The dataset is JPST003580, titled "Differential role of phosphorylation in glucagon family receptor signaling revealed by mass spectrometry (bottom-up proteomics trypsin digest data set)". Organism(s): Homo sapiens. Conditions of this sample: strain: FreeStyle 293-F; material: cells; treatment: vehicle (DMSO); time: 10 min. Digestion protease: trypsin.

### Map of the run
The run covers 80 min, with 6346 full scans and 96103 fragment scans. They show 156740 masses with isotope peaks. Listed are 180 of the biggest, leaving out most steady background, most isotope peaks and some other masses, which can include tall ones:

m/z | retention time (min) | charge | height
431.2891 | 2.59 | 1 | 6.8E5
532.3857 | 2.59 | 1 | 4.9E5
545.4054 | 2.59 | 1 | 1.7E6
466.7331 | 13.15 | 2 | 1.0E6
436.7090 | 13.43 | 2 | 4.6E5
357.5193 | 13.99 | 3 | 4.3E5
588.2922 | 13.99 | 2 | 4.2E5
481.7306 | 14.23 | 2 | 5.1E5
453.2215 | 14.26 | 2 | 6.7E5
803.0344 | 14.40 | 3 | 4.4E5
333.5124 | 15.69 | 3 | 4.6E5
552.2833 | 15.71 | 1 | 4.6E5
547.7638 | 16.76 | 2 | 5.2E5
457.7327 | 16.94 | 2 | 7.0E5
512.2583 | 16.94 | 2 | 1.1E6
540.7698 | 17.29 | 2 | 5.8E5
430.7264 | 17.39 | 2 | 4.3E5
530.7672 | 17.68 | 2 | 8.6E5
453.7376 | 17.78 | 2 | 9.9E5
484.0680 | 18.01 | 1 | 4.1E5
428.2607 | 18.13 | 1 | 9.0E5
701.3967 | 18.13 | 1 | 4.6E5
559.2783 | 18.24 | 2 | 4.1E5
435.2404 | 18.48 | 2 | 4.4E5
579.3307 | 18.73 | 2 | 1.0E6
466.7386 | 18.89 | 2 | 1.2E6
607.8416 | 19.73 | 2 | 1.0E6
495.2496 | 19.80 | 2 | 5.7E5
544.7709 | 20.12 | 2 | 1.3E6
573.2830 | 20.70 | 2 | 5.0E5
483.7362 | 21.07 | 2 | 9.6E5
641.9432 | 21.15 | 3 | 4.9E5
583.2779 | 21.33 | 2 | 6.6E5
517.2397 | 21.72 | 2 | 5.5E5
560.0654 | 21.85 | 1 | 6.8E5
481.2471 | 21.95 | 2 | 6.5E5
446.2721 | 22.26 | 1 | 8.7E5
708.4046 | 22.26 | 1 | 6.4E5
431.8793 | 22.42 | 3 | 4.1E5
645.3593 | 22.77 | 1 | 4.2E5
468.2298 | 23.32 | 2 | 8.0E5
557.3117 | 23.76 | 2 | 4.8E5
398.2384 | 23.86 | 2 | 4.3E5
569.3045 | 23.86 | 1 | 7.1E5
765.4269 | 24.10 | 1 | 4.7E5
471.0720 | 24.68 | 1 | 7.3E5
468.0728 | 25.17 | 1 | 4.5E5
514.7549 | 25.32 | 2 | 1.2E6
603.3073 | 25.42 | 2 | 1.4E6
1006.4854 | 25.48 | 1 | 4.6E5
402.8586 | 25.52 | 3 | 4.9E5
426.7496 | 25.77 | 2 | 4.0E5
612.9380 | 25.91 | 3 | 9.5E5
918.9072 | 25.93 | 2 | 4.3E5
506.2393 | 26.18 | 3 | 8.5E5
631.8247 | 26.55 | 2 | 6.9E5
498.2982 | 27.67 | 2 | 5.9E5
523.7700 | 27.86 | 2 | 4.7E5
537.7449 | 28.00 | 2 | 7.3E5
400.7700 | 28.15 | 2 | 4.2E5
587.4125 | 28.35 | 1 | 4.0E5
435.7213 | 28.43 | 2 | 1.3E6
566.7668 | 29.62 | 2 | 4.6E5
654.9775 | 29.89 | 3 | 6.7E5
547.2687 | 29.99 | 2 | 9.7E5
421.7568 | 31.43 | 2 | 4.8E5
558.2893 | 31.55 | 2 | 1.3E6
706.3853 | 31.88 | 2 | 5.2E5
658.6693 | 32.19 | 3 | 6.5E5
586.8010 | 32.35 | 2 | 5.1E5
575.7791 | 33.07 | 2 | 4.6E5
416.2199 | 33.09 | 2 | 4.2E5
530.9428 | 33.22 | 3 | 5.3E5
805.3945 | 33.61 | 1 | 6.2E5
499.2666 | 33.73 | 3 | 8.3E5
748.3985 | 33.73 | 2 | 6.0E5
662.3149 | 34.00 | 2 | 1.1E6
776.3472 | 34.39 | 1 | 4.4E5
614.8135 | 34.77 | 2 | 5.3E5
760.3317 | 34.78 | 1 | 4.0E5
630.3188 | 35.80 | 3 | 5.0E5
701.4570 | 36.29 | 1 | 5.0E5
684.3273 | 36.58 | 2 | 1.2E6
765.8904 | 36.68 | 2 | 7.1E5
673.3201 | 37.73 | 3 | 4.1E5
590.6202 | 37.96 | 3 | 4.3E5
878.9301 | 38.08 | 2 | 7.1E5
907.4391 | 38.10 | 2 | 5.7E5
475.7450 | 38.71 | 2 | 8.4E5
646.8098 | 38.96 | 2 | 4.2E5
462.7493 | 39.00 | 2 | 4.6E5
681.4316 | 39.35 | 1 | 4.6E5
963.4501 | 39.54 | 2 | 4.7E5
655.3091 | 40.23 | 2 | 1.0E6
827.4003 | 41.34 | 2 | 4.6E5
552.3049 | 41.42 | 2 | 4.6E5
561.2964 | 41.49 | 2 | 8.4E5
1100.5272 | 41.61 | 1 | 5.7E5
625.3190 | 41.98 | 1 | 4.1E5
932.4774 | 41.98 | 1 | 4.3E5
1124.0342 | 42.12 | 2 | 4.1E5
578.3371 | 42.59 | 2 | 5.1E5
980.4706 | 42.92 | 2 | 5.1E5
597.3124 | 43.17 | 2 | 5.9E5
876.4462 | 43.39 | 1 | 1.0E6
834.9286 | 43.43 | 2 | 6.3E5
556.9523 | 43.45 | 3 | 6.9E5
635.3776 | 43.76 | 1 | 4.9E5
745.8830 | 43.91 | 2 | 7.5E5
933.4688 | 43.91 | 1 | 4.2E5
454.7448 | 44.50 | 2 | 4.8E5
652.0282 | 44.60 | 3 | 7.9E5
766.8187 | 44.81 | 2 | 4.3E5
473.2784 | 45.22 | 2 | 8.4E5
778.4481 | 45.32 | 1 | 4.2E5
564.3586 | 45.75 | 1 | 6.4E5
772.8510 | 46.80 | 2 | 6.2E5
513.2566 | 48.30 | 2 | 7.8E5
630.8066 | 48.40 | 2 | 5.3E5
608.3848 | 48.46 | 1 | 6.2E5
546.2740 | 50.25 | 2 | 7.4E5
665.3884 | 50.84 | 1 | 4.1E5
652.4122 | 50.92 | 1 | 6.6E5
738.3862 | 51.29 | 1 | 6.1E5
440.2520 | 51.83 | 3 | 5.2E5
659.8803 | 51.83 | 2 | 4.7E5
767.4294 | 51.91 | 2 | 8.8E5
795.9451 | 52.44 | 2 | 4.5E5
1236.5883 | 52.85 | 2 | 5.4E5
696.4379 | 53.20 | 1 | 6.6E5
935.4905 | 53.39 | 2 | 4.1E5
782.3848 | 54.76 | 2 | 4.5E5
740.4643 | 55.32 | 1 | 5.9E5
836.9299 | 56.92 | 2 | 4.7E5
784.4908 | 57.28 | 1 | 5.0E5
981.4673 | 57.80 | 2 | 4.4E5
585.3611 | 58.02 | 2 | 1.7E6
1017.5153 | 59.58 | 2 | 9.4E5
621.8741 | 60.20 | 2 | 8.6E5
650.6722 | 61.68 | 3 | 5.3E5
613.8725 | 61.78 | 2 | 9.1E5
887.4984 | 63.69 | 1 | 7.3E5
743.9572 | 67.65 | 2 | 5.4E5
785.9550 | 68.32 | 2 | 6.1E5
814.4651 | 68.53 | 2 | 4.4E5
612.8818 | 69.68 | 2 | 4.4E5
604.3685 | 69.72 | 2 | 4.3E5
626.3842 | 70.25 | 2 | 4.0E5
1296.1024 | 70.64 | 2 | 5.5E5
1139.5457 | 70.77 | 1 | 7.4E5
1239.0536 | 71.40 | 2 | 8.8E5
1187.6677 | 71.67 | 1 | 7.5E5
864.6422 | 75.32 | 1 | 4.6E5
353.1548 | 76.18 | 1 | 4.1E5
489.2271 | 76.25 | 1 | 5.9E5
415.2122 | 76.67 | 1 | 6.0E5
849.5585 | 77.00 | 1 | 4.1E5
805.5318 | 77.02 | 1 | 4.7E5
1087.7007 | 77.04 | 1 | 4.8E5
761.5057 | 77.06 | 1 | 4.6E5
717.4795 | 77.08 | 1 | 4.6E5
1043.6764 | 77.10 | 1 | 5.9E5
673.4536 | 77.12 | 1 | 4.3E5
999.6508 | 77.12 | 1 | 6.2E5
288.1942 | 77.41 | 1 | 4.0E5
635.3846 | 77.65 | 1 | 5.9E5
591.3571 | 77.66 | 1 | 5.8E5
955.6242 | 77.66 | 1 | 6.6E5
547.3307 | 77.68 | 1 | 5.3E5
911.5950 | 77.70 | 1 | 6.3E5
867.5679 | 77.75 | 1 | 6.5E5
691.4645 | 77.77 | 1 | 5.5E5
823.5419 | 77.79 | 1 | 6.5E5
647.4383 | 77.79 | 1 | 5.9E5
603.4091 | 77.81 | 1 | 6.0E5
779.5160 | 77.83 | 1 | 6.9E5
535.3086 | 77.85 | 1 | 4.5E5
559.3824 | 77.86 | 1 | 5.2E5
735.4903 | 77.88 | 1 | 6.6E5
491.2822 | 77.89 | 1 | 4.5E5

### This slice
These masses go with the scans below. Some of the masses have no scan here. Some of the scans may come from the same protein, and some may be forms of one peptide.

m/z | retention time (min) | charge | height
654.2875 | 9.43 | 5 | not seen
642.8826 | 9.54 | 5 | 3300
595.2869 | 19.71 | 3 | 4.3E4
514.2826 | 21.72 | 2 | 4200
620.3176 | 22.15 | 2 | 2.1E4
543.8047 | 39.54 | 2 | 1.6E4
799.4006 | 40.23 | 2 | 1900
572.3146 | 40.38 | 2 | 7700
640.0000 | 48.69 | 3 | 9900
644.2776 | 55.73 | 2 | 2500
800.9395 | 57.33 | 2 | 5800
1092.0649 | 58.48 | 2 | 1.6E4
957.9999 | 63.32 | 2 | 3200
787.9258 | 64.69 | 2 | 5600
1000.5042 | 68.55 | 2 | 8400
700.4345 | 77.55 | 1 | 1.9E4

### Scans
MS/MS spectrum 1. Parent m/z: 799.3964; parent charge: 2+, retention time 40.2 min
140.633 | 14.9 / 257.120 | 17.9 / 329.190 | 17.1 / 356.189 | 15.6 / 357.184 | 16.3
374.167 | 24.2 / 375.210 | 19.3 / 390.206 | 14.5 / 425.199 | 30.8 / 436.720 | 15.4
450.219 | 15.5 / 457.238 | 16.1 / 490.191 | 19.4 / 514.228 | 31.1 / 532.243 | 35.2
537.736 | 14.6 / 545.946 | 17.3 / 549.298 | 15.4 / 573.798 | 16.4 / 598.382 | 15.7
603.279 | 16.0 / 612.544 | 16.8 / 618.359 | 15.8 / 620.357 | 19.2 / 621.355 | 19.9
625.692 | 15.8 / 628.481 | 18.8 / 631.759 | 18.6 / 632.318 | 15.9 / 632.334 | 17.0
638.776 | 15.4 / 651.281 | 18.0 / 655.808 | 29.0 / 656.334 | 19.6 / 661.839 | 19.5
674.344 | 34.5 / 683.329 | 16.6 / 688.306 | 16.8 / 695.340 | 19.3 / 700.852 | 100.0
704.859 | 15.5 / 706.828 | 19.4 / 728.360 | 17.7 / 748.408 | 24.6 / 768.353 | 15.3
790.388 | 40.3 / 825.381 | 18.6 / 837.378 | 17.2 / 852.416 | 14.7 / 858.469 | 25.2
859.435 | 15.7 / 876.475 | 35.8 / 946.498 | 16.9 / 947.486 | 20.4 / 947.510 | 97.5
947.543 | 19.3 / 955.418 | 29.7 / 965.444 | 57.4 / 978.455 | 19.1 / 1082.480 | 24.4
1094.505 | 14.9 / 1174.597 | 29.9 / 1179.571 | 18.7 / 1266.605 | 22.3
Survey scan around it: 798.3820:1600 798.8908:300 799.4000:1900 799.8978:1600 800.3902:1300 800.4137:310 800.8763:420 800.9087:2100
Peak labels: y_4 (425.199) | y_9 (978.455) | b_6 (620.357) | b_7 (748.408) | b_8 (876.475) | b_9 (947.510) | b_8-H2O (858.469) | b_8-NH3 (859.435) | b_13-H2O^2 (695.340) | parent-H2O^2 (790.388) | internal-PEFSA (532.243)
Sequence: ALHNLAQQAPEFSAT
Conf.: unlikely
Other candidates: -
From: Tubulin-specific chaperone D (TBCD, Q9BTW9), if the peptide is right

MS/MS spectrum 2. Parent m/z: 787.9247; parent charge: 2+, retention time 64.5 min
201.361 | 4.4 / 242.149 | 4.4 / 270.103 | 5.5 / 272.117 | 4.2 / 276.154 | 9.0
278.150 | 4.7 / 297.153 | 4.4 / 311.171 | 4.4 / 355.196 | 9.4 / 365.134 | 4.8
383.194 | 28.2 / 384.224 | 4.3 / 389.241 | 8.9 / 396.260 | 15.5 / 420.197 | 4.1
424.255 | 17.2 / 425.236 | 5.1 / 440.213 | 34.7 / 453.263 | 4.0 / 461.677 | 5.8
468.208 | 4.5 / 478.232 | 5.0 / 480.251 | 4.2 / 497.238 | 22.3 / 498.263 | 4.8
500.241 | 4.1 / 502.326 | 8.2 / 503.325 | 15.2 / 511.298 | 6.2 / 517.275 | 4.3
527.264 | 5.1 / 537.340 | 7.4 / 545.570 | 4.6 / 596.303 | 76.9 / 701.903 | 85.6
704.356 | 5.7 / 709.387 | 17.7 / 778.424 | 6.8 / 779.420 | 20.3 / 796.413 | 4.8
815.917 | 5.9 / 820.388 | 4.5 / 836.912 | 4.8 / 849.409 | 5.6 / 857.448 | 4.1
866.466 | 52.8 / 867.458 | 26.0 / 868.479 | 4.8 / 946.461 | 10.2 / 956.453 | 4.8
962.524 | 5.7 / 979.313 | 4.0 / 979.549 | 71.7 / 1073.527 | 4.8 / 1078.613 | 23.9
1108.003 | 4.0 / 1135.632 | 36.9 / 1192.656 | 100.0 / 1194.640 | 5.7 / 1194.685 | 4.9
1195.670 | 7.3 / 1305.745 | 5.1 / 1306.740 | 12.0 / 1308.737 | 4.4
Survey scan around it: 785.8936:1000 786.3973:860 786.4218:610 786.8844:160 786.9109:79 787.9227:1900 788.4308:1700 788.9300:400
Peak labels: y_2 (276.154) | y_3 (389.241) | y_4 (502.326) | y_6 (779.420) | y_7 (866.466) | y_8 (979.549) | y_9 (1078.613) | y_10 (1135.632) | y_11 (1192.656) | y_12 (1305.745) | y_13^2 (701.903) | b_4 (383.194) | b_5 (440.213) | b_6 (497.238) | b_7 (596.303) | b_8 (709.387) | b_9 (796.413) | b_11 (1073.527) | y_8-NH3 (962.524) | b_9-H2O (778.424) | a_4 (355.196) | internal-PLGGV (424.255) | internal-ISNY (478.232) | internal-PLGGVI (537.340)
Sequence: GDPLGGVISNYLLEK
Conf.: confident
Other candidates: -
From: Unconventional myosin-Ib (MYO1B, O43795)

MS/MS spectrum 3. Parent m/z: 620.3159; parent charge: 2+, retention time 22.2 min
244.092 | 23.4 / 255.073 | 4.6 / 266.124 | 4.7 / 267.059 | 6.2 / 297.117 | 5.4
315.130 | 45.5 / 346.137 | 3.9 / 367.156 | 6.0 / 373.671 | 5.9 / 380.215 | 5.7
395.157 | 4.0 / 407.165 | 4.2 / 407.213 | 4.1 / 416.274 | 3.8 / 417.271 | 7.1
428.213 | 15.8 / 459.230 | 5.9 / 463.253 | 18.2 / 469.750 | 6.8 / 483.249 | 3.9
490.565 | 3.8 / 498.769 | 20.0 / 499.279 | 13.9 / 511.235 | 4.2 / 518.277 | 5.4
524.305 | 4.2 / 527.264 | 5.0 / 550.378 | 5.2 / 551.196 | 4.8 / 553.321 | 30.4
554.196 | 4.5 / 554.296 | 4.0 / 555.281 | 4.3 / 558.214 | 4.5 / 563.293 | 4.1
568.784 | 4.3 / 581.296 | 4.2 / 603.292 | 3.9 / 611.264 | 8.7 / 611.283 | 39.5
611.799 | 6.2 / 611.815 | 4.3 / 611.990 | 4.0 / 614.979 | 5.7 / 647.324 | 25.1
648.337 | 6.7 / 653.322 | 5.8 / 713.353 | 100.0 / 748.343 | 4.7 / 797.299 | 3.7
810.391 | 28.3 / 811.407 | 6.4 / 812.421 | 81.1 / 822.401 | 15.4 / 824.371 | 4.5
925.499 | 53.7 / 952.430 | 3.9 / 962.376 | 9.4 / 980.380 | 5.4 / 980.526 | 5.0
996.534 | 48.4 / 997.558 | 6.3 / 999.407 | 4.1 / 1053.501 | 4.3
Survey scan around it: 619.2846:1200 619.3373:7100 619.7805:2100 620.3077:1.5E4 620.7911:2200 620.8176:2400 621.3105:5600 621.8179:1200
Peak labels: y_4 (553.321) | y_5 (713.353) | y_6 (812.421) | y_7 (925.499) | y_7^2 (463.253) | y_8 (996.534) | y_8^2 (498.769) | y_9^2 (563.293) | b_2 (244.092) | b_3 (315.130) | b_4 (428.213) | b_7 (824.371) | b_8 (952.430) | y_9-H2O^2 (554.296) | b_3-H2O (297.117) | parent-NH3^2 (611.799) | internal-HQ (266.124)
Sequence: NEALVC(+57.02)HQIR
Conf.: confident
Other candidates: -
From: Unconventional myosin-Ib (MYO1B, O43795)

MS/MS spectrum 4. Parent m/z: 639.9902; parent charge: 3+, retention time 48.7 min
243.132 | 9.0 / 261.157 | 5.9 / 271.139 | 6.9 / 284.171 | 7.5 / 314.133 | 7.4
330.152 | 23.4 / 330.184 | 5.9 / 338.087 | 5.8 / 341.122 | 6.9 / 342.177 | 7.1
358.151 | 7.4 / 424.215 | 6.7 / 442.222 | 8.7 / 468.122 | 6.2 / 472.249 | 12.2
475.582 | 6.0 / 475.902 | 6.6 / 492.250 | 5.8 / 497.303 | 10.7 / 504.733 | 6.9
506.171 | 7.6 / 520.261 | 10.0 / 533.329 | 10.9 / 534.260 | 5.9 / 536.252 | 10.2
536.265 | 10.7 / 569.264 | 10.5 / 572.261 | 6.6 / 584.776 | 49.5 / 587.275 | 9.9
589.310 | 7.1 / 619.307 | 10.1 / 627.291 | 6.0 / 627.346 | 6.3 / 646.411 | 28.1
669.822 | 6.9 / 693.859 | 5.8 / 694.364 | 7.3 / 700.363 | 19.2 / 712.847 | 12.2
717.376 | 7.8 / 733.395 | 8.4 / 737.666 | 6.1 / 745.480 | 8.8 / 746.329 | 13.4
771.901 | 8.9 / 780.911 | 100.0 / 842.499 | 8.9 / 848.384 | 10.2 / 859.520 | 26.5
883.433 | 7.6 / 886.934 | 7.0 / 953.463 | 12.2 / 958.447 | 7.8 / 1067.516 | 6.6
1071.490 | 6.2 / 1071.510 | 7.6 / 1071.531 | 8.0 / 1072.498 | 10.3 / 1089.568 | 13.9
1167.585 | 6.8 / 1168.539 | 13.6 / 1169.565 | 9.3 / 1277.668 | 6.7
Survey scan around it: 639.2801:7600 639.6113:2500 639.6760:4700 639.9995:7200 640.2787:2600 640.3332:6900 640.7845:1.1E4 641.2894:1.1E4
Peak labels: y_2 (284.171) | y_4 (472.249) | y_5 (587.275) | y_6 (700.363) | y_7^2 (424.215) | y_13^2 (780.911) | b_2 (358.151) | b_7 (958.447) | b_8 (1071.531) | b_8^2 (536.265) | y_5-H2O (569.264) | y_6-NH3^2 (342.177) | y_13-H2O^2 (771.901) | b_2-NH3 (341.122) | a_2 (330.152)
Sequence: (+57.02)-NWPSRPYLFLDSTHK
Conf.: possible
Other candidates: -
From: Unconventional myosin-Ib (MYO1B, O43795), if the peptide is right

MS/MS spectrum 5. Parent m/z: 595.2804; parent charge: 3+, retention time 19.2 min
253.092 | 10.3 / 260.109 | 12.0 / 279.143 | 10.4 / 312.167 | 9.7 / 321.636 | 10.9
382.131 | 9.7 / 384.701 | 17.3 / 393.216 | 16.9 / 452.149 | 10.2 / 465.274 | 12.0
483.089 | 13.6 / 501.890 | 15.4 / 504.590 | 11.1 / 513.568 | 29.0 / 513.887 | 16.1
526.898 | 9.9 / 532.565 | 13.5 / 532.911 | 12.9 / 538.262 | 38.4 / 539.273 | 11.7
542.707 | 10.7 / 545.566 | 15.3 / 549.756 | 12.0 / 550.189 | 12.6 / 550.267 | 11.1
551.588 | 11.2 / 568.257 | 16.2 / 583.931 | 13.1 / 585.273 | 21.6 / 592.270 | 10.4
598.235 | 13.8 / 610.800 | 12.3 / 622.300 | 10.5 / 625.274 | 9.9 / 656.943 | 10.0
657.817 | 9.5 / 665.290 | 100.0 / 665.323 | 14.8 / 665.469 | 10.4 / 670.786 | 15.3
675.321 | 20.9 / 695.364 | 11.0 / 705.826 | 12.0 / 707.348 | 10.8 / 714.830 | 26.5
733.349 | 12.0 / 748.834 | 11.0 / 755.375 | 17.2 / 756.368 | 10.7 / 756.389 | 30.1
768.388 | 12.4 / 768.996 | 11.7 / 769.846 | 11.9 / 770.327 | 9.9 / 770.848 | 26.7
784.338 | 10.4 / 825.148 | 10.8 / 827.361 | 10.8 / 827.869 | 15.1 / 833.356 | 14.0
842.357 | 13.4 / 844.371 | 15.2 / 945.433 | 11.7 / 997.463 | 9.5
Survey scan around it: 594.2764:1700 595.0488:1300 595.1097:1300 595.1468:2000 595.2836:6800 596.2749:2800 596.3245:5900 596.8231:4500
Peak labels: y_4 (538.262) | y_5 (675.321) | y_7 (997.463) | y_8^2 (549.756) | y_9^2 (585.273) | y_10^2 (665.290) | y_11^2 (714.830) | y_11-H2O^2 (705.826) | y_12-H2O^2 (769.846) | y_13-NH3^2 (827.361) | y_13-NH3^2 isotope (827.869)
Sequence: LNQVC(+57.02)ATH(+57.02)QHFESR
Conf.: likely
Other candidates: -
From: Unconventional myosin-Ib (MYO1B, O43795), if the peptide is right

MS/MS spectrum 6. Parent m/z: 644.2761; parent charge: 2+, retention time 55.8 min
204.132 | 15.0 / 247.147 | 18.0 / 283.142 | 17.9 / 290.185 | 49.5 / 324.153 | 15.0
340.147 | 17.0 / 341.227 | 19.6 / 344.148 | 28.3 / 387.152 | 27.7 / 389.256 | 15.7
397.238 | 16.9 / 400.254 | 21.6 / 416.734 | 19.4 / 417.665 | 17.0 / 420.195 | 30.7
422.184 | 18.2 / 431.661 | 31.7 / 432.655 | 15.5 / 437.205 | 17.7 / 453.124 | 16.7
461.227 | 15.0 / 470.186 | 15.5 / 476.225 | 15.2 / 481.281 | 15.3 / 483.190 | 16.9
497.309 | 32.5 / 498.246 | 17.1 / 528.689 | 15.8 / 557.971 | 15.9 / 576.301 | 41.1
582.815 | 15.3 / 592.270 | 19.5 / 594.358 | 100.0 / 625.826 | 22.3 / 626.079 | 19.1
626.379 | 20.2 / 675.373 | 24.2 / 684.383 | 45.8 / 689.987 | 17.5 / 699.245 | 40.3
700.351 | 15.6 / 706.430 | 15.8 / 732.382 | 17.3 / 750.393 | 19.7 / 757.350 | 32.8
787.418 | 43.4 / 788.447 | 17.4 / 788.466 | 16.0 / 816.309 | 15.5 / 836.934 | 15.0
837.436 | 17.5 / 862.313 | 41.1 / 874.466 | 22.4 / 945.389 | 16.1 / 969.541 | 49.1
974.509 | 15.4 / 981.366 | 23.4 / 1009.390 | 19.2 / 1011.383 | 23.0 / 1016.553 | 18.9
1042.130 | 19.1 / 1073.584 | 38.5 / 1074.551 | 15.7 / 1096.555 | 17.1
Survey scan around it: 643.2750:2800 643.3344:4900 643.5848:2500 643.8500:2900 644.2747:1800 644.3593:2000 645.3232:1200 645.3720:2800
Peak labels: nothing assigned
Sequence: unknown

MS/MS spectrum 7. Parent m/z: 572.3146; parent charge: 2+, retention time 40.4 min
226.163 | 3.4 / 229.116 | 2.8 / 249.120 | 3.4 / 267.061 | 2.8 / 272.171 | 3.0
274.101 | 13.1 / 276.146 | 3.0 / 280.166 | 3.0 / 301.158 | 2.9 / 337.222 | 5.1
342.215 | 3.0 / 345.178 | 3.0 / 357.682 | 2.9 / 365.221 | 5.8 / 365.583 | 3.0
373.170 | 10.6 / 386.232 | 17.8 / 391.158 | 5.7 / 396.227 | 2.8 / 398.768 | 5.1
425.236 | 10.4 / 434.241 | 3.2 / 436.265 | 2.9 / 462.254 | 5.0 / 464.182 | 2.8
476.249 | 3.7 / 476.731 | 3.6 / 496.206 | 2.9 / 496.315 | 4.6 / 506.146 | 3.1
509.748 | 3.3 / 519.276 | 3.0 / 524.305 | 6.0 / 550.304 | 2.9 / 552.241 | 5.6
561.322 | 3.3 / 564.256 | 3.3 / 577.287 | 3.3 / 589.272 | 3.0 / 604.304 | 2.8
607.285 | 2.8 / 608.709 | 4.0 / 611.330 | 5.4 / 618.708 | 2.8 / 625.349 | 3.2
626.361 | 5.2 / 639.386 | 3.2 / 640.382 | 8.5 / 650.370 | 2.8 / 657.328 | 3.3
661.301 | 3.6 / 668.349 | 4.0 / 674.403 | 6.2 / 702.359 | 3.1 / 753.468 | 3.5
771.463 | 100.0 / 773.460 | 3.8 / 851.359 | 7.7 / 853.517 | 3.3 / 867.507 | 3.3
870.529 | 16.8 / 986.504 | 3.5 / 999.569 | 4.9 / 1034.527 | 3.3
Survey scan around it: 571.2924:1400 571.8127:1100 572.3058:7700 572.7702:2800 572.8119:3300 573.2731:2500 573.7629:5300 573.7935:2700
Peak labels: y_4 (462.254) | y_5 (561.322) | y_6 (674.403) | y_7 (771.463) | y_7^2 (386.232) | y_8 (870.529) | y_9 (999.569) | b_2 (274.101) | b_3 (373.170) | a_3 (345.178) | internal-EV (229.116) | internal-PLVD (425.236) | internal-PLVDV (524.305) | internal-PLVDVT (625.349)
Sequence: (+57.02)-SEVPLVDVTK
Conf.: likely
Other candidates: -
From: Unconventional myosin-Ib (MYO1B, O43795), if the peptide is right

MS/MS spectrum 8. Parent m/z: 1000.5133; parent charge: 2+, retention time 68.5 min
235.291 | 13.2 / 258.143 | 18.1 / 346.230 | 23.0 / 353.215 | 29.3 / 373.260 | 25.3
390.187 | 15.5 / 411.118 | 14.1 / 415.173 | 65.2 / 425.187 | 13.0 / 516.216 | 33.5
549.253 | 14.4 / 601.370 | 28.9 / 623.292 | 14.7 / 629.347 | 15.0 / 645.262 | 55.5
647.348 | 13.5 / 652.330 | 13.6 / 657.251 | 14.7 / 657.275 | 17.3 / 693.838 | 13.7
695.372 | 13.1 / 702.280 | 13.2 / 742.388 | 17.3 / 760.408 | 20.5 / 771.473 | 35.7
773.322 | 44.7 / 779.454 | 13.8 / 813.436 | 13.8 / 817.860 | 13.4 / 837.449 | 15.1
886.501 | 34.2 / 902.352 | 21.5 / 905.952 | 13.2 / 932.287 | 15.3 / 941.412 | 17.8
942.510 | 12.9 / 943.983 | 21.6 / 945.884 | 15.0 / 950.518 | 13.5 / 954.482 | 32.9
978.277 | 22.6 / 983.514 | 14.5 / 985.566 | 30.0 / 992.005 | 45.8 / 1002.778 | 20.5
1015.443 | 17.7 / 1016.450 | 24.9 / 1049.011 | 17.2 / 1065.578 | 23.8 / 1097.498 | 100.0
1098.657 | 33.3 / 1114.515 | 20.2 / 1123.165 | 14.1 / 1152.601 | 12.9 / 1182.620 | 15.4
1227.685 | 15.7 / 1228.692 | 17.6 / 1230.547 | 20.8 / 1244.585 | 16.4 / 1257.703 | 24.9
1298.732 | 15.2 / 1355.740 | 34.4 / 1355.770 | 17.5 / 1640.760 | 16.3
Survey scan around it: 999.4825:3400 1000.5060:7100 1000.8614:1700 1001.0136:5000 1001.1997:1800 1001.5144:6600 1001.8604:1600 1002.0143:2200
Peak labels: y_3 (373.260) | y_5 (601.370) | y_7 (771.473) | y_8 (886.501) | y_9 (985.566) | y_10 (1098.657) | y_11 (1227.685) | y_12 (1298.732) | y_13 (1355.740) | b_3 (415.173) | b_4 (516.216) | b_5 (645.262) | b_6 (702.280) | b_7 (773.322) | b_8 (902.352) | b_9 (1015.443) | b_10 (1114.515) | parent-NH3^2 (992.005) | y_11 isotope (1228.692)
Sequence: (+57.02)-GHYTEGAELVDAVLDVVR
Conf.: likely
Other candidates: -
From: Tubulin beta-4A chain (TUBB4A, P04350) (or a close relative), if the peptide is right

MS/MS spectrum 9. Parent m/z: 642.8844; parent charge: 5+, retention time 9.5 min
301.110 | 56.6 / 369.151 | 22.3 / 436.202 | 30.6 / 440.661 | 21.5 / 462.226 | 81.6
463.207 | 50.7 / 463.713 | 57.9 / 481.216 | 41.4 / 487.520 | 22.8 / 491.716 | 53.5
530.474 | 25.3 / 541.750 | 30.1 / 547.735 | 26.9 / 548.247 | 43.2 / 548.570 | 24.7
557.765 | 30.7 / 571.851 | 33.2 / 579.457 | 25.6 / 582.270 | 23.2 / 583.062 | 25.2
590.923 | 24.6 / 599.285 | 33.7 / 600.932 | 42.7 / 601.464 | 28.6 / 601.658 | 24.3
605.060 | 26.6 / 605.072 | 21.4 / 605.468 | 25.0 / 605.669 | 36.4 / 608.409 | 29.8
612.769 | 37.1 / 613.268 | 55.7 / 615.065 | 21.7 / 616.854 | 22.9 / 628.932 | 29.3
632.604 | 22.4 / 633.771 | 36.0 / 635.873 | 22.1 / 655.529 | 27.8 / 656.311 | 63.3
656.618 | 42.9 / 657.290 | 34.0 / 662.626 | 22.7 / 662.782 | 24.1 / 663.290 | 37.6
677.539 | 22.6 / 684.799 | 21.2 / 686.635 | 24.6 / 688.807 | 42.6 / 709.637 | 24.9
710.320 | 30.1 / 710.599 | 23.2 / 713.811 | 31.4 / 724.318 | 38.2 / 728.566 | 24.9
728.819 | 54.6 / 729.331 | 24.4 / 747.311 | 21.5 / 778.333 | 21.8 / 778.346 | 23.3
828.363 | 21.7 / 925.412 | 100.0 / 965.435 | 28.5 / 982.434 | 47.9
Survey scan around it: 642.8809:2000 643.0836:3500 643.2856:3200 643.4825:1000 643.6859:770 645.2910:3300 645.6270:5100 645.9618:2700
Peak labels: y_6 (462.226) | y_7 (599.285) | y_8 (656.311) | y_10 (828.363) | y_11 (925.412) | y_11^2 (463.207) | y_12 (982.434) | y_12^2 (491.716) | y_15^2 (612.769) | y_17^2 (684.799) | b_3 (301.110) | b_23^2 (965.435) | y_7-NH3 (582.270) | y_11^2 isotope (463.713) | y_15^2 isotope (613.268)
Sequence: DGQGTAGGHGSGGGQRPGGGHGSGGGQGPGDGHGSGGGK
Conf.: probable
Other candidates: -
From: Insulin receptor substrate 4 (IRS4, O14654)

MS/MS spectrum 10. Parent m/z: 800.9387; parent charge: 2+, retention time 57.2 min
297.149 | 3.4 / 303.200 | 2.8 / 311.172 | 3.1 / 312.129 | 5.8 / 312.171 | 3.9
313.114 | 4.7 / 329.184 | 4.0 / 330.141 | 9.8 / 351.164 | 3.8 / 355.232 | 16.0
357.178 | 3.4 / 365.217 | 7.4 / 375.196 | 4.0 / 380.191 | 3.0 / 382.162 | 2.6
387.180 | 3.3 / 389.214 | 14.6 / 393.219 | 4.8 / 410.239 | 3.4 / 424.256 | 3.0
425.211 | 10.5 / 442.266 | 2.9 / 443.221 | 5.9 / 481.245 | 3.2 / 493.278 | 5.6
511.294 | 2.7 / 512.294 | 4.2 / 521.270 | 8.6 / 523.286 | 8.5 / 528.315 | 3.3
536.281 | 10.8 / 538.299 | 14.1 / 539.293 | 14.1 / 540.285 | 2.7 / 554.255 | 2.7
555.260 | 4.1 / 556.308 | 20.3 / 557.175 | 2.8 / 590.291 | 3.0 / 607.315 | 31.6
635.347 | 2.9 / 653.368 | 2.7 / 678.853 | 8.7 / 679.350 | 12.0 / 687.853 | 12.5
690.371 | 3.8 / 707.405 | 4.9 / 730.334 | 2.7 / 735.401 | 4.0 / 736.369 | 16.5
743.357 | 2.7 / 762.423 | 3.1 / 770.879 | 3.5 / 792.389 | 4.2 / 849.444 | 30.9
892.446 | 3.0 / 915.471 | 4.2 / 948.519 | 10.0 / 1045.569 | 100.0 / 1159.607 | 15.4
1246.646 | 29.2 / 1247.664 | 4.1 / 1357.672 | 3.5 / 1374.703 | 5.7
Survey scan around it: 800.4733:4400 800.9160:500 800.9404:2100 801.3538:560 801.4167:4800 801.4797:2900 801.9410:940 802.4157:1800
Peak labels: y_4 (389.214) | y_5 (536.281) | y_6 (607.315) | y_7 (736.369) | y_8 (849.444) | y_9 (948.519) | y_10 (1045.569) | y_10^2 (523.286) | y_11 (1159.607) | y_12 (1246.646) | y_13 (1374.703) | y_13^2 (687.853) | b_3 (355.232) | b_4 (442.266) | b_5 (556.308) | b_6 (653.368) | y_6-NH3 (590.291) | y_13-NH3 (1357.672) | y_13-H2O^2 (678.853) | b_4-H2O (424.256) | b_5-H2O (538.299) | b_6-H2O (635.347) | b_7-NH3 (735.401) | a_5 (528.315) | internal-NPV (311.172) | internal-QSN-H2O (312.129) | internal-LQS (329.184) | internal-QSN (330.141) | internal-LQSN (443.221) | y_13-H2O^2 isotope (679.350)
Sequence: LLQSNPVLEAFGNAK
Conf.: confident
Other candidates: -
From: Unconventional myosin-Ib (MYO1B, O43795) (or a close relative)

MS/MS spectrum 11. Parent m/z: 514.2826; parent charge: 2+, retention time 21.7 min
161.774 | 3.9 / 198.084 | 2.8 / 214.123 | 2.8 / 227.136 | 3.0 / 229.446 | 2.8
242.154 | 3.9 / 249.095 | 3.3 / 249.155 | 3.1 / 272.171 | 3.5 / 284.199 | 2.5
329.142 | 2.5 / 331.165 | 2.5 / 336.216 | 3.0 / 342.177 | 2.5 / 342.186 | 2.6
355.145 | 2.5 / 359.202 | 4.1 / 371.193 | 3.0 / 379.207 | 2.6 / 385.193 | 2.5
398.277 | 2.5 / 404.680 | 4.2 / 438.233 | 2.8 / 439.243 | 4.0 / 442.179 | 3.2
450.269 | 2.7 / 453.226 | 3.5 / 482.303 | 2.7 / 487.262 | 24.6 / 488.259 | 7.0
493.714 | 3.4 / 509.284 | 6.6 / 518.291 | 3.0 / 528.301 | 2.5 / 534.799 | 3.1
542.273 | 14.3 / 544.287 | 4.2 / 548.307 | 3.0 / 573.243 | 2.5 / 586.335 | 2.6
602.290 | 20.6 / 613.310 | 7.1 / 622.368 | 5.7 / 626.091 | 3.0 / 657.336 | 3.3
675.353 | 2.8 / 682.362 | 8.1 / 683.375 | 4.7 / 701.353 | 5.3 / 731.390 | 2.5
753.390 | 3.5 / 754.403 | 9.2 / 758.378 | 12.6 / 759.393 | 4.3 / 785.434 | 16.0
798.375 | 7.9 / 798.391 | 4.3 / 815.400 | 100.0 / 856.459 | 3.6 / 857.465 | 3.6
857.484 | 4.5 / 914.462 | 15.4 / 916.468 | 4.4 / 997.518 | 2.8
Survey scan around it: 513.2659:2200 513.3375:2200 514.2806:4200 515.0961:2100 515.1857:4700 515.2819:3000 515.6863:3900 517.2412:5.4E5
Peak labels: y_2 (272.171) | y_3 (359.202) | y_4 (487.262) | y_5 (602.290) | y_6 (701.353) | y_7 (758.378) | y_8 (815.400) | y_9 (914.462) | y_3-NH3 (342.177) | y_8-NH3 (798.375)
Sequence: LVGGVDQSPR
Conf.: confident
Other candidates: -
From: DNA replication licensing factor MCM7 (MCM7, P33993)

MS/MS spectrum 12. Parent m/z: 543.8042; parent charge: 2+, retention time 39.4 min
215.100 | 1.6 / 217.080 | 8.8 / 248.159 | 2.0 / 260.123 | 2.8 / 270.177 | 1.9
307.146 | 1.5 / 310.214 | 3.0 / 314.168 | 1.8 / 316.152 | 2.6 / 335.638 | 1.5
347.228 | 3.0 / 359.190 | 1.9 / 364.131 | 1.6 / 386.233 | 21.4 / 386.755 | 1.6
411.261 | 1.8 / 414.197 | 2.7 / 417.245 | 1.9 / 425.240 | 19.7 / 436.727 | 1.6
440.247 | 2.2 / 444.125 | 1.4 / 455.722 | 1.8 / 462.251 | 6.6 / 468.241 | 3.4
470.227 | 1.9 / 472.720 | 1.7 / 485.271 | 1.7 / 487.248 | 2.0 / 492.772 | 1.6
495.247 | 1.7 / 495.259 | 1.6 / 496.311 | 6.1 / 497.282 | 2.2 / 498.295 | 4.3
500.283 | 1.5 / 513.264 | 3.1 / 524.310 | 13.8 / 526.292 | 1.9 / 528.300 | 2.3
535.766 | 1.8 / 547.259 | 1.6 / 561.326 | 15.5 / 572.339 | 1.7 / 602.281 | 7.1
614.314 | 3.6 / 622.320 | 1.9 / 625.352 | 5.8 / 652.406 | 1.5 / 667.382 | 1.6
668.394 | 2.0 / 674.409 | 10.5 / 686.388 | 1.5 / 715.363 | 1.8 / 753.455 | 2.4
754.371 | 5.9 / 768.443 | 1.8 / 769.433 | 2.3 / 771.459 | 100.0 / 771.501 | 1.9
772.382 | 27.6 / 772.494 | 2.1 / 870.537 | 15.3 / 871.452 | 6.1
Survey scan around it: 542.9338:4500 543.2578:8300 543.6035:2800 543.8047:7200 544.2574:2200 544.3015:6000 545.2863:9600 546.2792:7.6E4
Peak labels: y_2 (248.159) | y_3 (347.228) | y_4 (462.251) | y_5 (561.326) | y_6 (674.409) | y_7 (771.459) | y_7^2 (386.233) | y_8 (870.537) | y_9^2 (500.283) | b_2 (217.080) | b_3 (316.152) | b_5 (526.292) | b_6 (625.352) | y_7-H2O (753.455) | a_5 (498.295) | internal-VD (215.100) | internal-VPL (310.214) | internal-VDV (314.168) | internal-PLVD (425.240) | internal-PLVDV (524.310)
Sequence: SEVPLVDVTK
Conf.: confident
Other candidates: -
From: Unconventional myosin-Ib (MYO1B, O43795)

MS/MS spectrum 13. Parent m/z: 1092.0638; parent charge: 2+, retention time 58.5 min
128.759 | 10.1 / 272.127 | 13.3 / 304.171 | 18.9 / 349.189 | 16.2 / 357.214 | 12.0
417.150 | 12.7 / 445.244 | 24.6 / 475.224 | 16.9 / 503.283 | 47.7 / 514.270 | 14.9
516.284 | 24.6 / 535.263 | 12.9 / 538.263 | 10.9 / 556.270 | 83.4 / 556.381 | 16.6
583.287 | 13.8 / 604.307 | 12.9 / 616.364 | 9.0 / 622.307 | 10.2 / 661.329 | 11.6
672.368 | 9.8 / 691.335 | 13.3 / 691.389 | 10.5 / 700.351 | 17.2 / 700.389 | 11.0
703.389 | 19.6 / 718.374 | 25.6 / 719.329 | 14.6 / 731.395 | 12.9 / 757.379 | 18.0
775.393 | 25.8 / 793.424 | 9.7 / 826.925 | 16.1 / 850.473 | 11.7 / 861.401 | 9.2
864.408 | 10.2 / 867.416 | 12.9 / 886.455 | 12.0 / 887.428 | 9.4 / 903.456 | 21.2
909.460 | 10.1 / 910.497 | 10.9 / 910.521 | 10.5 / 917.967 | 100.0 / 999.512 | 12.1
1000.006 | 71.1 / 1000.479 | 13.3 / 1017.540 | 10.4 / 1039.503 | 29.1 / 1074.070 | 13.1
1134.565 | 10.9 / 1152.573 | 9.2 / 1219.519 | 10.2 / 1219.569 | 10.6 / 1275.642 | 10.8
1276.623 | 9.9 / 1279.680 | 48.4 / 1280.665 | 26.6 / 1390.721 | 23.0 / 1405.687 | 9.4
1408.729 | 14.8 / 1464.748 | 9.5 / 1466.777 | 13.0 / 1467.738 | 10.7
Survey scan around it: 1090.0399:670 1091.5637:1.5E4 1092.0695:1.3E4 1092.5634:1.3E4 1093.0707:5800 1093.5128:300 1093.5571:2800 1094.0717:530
Peak labels: y_4 (503.283) | y_5 (616.364) | y_7 (850.473) | y_11 (1279.680) | y_13 (1464.748) | y_17^2 (917.967) | y_18^2 (999.512) | b_4 (445.244) | b_7 (718.374) | b_8 (775.393) | b_9 (903.456) | b_12 (1275.642) | y_3-NH3 (357.214) | y_9-H2O (1017.540) | y_10-NH3^2 (583.287) | y_12-NH3 (1390.721) | y_17-NH3^2 (909.460) | b_5-H2O (514.270) | b_8-H2O (757.379) | internal-PSSVGQ (556.270) | y_18^2 isotope (1000.006)
Sequence: ALYPSSVGQPFQGAYLEINK at M+1
Conf.: likely
Other candidates: -
From: Unconventional myosin-Ib (MYO1B, O43795), if the peptide is right

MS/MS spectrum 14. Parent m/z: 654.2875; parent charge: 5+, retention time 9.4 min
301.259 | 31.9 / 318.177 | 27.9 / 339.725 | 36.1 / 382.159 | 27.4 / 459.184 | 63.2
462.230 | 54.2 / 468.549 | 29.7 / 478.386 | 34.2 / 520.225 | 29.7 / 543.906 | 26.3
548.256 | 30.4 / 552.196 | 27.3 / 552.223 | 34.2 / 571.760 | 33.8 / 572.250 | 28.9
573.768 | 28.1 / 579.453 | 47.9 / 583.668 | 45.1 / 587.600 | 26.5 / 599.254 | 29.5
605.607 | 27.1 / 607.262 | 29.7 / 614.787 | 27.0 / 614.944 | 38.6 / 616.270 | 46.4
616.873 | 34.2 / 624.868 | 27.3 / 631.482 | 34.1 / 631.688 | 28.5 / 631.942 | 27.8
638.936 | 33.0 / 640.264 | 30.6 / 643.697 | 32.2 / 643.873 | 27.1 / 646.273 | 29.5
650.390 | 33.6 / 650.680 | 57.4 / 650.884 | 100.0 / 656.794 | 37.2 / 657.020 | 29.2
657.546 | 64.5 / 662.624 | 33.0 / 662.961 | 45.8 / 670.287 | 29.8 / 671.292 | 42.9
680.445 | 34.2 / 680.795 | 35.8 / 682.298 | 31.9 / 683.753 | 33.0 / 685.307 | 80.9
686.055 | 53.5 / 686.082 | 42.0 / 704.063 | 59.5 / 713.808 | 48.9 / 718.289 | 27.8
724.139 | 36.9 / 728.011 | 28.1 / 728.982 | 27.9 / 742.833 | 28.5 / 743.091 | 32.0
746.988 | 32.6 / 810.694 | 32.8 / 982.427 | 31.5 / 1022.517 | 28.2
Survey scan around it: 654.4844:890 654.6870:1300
Peak labels: y_4 (318.177) | y_6 (462.230) | y_11 (982.427) | y_12^2 (520.225) | y_29^3 (810.694) | b_5 (459.184) | b_22^3 (614.944) | b_24^3 (662.961) | b_9-H2O^2 (382.159) | b_16-NH3^2 (682.298) | parent-H2O^5 (650.680) | parent-NH3^5 (650.884)
Sequence: DGQGTAGGHGSGGGQRPGGGHGSGGGQGPGDGH(+57.02)GSGGGK
Conf.: unlikely
Other candidates: DGQGTAGGH(+57.02)GSGGGQRPGGGHGSGGGQGPGDGHGSGGGK, unlikely; DGQGTAGGHGSGGGQRPGGGH(+57.02)GSGGGQGPGDGHGSGGGK, unlikely
The fragments leave the site open.
From: Insulin receptor substrate 4 (IRS4, O14654), if the peptide is right

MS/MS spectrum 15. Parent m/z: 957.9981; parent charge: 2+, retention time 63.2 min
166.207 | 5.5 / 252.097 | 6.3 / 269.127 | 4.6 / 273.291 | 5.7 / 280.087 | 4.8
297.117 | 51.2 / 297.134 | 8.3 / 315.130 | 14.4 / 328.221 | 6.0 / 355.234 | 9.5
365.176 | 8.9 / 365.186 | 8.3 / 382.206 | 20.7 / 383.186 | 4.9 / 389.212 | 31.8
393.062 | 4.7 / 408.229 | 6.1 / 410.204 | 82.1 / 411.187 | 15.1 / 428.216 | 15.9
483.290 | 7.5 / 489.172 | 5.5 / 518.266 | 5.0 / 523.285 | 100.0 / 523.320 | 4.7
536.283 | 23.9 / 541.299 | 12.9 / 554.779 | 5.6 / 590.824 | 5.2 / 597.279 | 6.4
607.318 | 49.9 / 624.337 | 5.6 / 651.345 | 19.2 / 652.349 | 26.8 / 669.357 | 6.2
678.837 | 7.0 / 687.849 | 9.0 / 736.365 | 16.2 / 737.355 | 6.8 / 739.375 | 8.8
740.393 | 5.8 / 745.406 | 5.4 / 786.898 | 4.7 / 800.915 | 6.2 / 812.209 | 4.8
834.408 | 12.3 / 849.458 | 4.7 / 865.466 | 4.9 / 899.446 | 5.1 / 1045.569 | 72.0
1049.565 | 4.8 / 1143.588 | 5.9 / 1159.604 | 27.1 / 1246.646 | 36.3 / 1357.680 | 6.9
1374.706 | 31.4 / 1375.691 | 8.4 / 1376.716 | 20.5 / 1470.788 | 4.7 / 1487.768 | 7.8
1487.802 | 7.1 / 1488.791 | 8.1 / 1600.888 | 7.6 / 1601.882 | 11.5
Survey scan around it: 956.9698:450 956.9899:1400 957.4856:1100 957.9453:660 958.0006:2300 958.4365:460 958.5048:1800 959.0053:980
Peak labels: y_4 (389.212) | y_5 (536.283) | y_6 (607.318) | y_7 (736.365) | y_8 (849.458) | y_10 (1045.569) | y_10^2 (523.285) | y_11 (1159.604) | y_12 (1246.646) | y_13 (1374.706) | y_13^2 (687.849) | y_14 (1487.802) | y_15 (1600.888) | b_2 (315.130) | b_3 (428.216) | b_4 (541.299) | b_5 (669.357) | y_13-NH3 (1357.680) | y_13-H2O^2 (678.837) | y_14-NH3 (1470.788) | b_2-H2O (297.117) | b_3-H2O (410.204) | b_3-NH3 (411.187) | b_5-H2O (651.345) | b_6-NH3 (739.375) | internal-QLL (355.234) | internal-QLLQ (483.290) | y_15 isotope (1601.882)
Sequence: E(+57.02)QLLQSNPVLEAFGNAK
Conf.: unlikely
Other candidates: (+57.02)-EQLLQSNPVLEAFGNAK, unlikely
The fragments leave the site open.
From: Unconventional myosin-Ib (MYO1B, O43795) (or a close relative), if the peptide is right

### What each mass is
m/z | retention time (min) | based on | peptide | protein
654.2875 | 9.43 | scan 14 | DGQGTAGGHGSGGGQRPGGGHGSGGGQGPGDGH(+57.02)GSGGGK (only a guess) | IRS4, if the peptide is right
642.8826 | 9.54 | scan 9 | DGQGTAGGHGSGGGQRPGGGHGSGGGQGPGDGHGSGGGK | IRS4
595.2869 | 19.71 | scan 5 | LNQVC(+57.02)ATH(+57.02)QHFESR (uncertain) | MYO1B, if the peptide is right
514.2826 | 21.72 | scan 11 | LVGGVDQSPR | MCM7
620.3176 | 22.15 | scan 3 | NEALVC(+57.02)HQIR | MYO1B
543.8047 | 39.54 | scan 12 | SEVPLVDVTK | MYO1B
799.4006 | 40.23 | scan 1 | ALHNLAQQAPEFSAT (only a guess) | TBCD, if the peptide is right
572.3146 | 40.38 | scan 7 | (+57.02)-SEVPLVDVTK (uncertain) | MYO1B, if the peptide is right
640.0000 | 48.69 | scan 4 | (+57.02)-NWPSRPYLFLDSTHK (uncertain) | MYO1B, if the peptide is right
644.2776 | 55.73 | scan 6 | no label | -
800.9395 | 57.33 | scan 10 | LLQSNPVLEAFGNAK | MYO1B (or a close relative)
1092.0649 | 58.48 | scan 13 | ALYPSSVGQPFQGAYLEINK at M+1 (uncertain) | MYO1B, if the peptide is right
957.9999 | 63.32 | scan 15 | E(+57.02)QLLQSNPVLEAFGNAK (only a guess) | MYO1B (or a close relative), if the peptide is right
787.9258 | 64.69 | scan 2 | GDPLGGVISNYLLEK | MYO1B
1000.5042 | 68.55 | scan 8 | (+57.02)-GHYTEGAELVDAVLDVVR (uncertain) | TUBB4A (or a close relative), if the peptide is right
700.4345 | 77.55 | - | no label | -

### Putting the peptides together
- Scans 2, 3, 10 and 12: 4 peptides of Unconventional myosin-Ib (MYO1B, O43795). These scans cover residues 142-156, 178-192, 608-617 and 1027-1036 of its 1136 residues. 1 of the peptides could also come from a close relative. Scans 4, 5, 7, 13 and 15 may belong here too.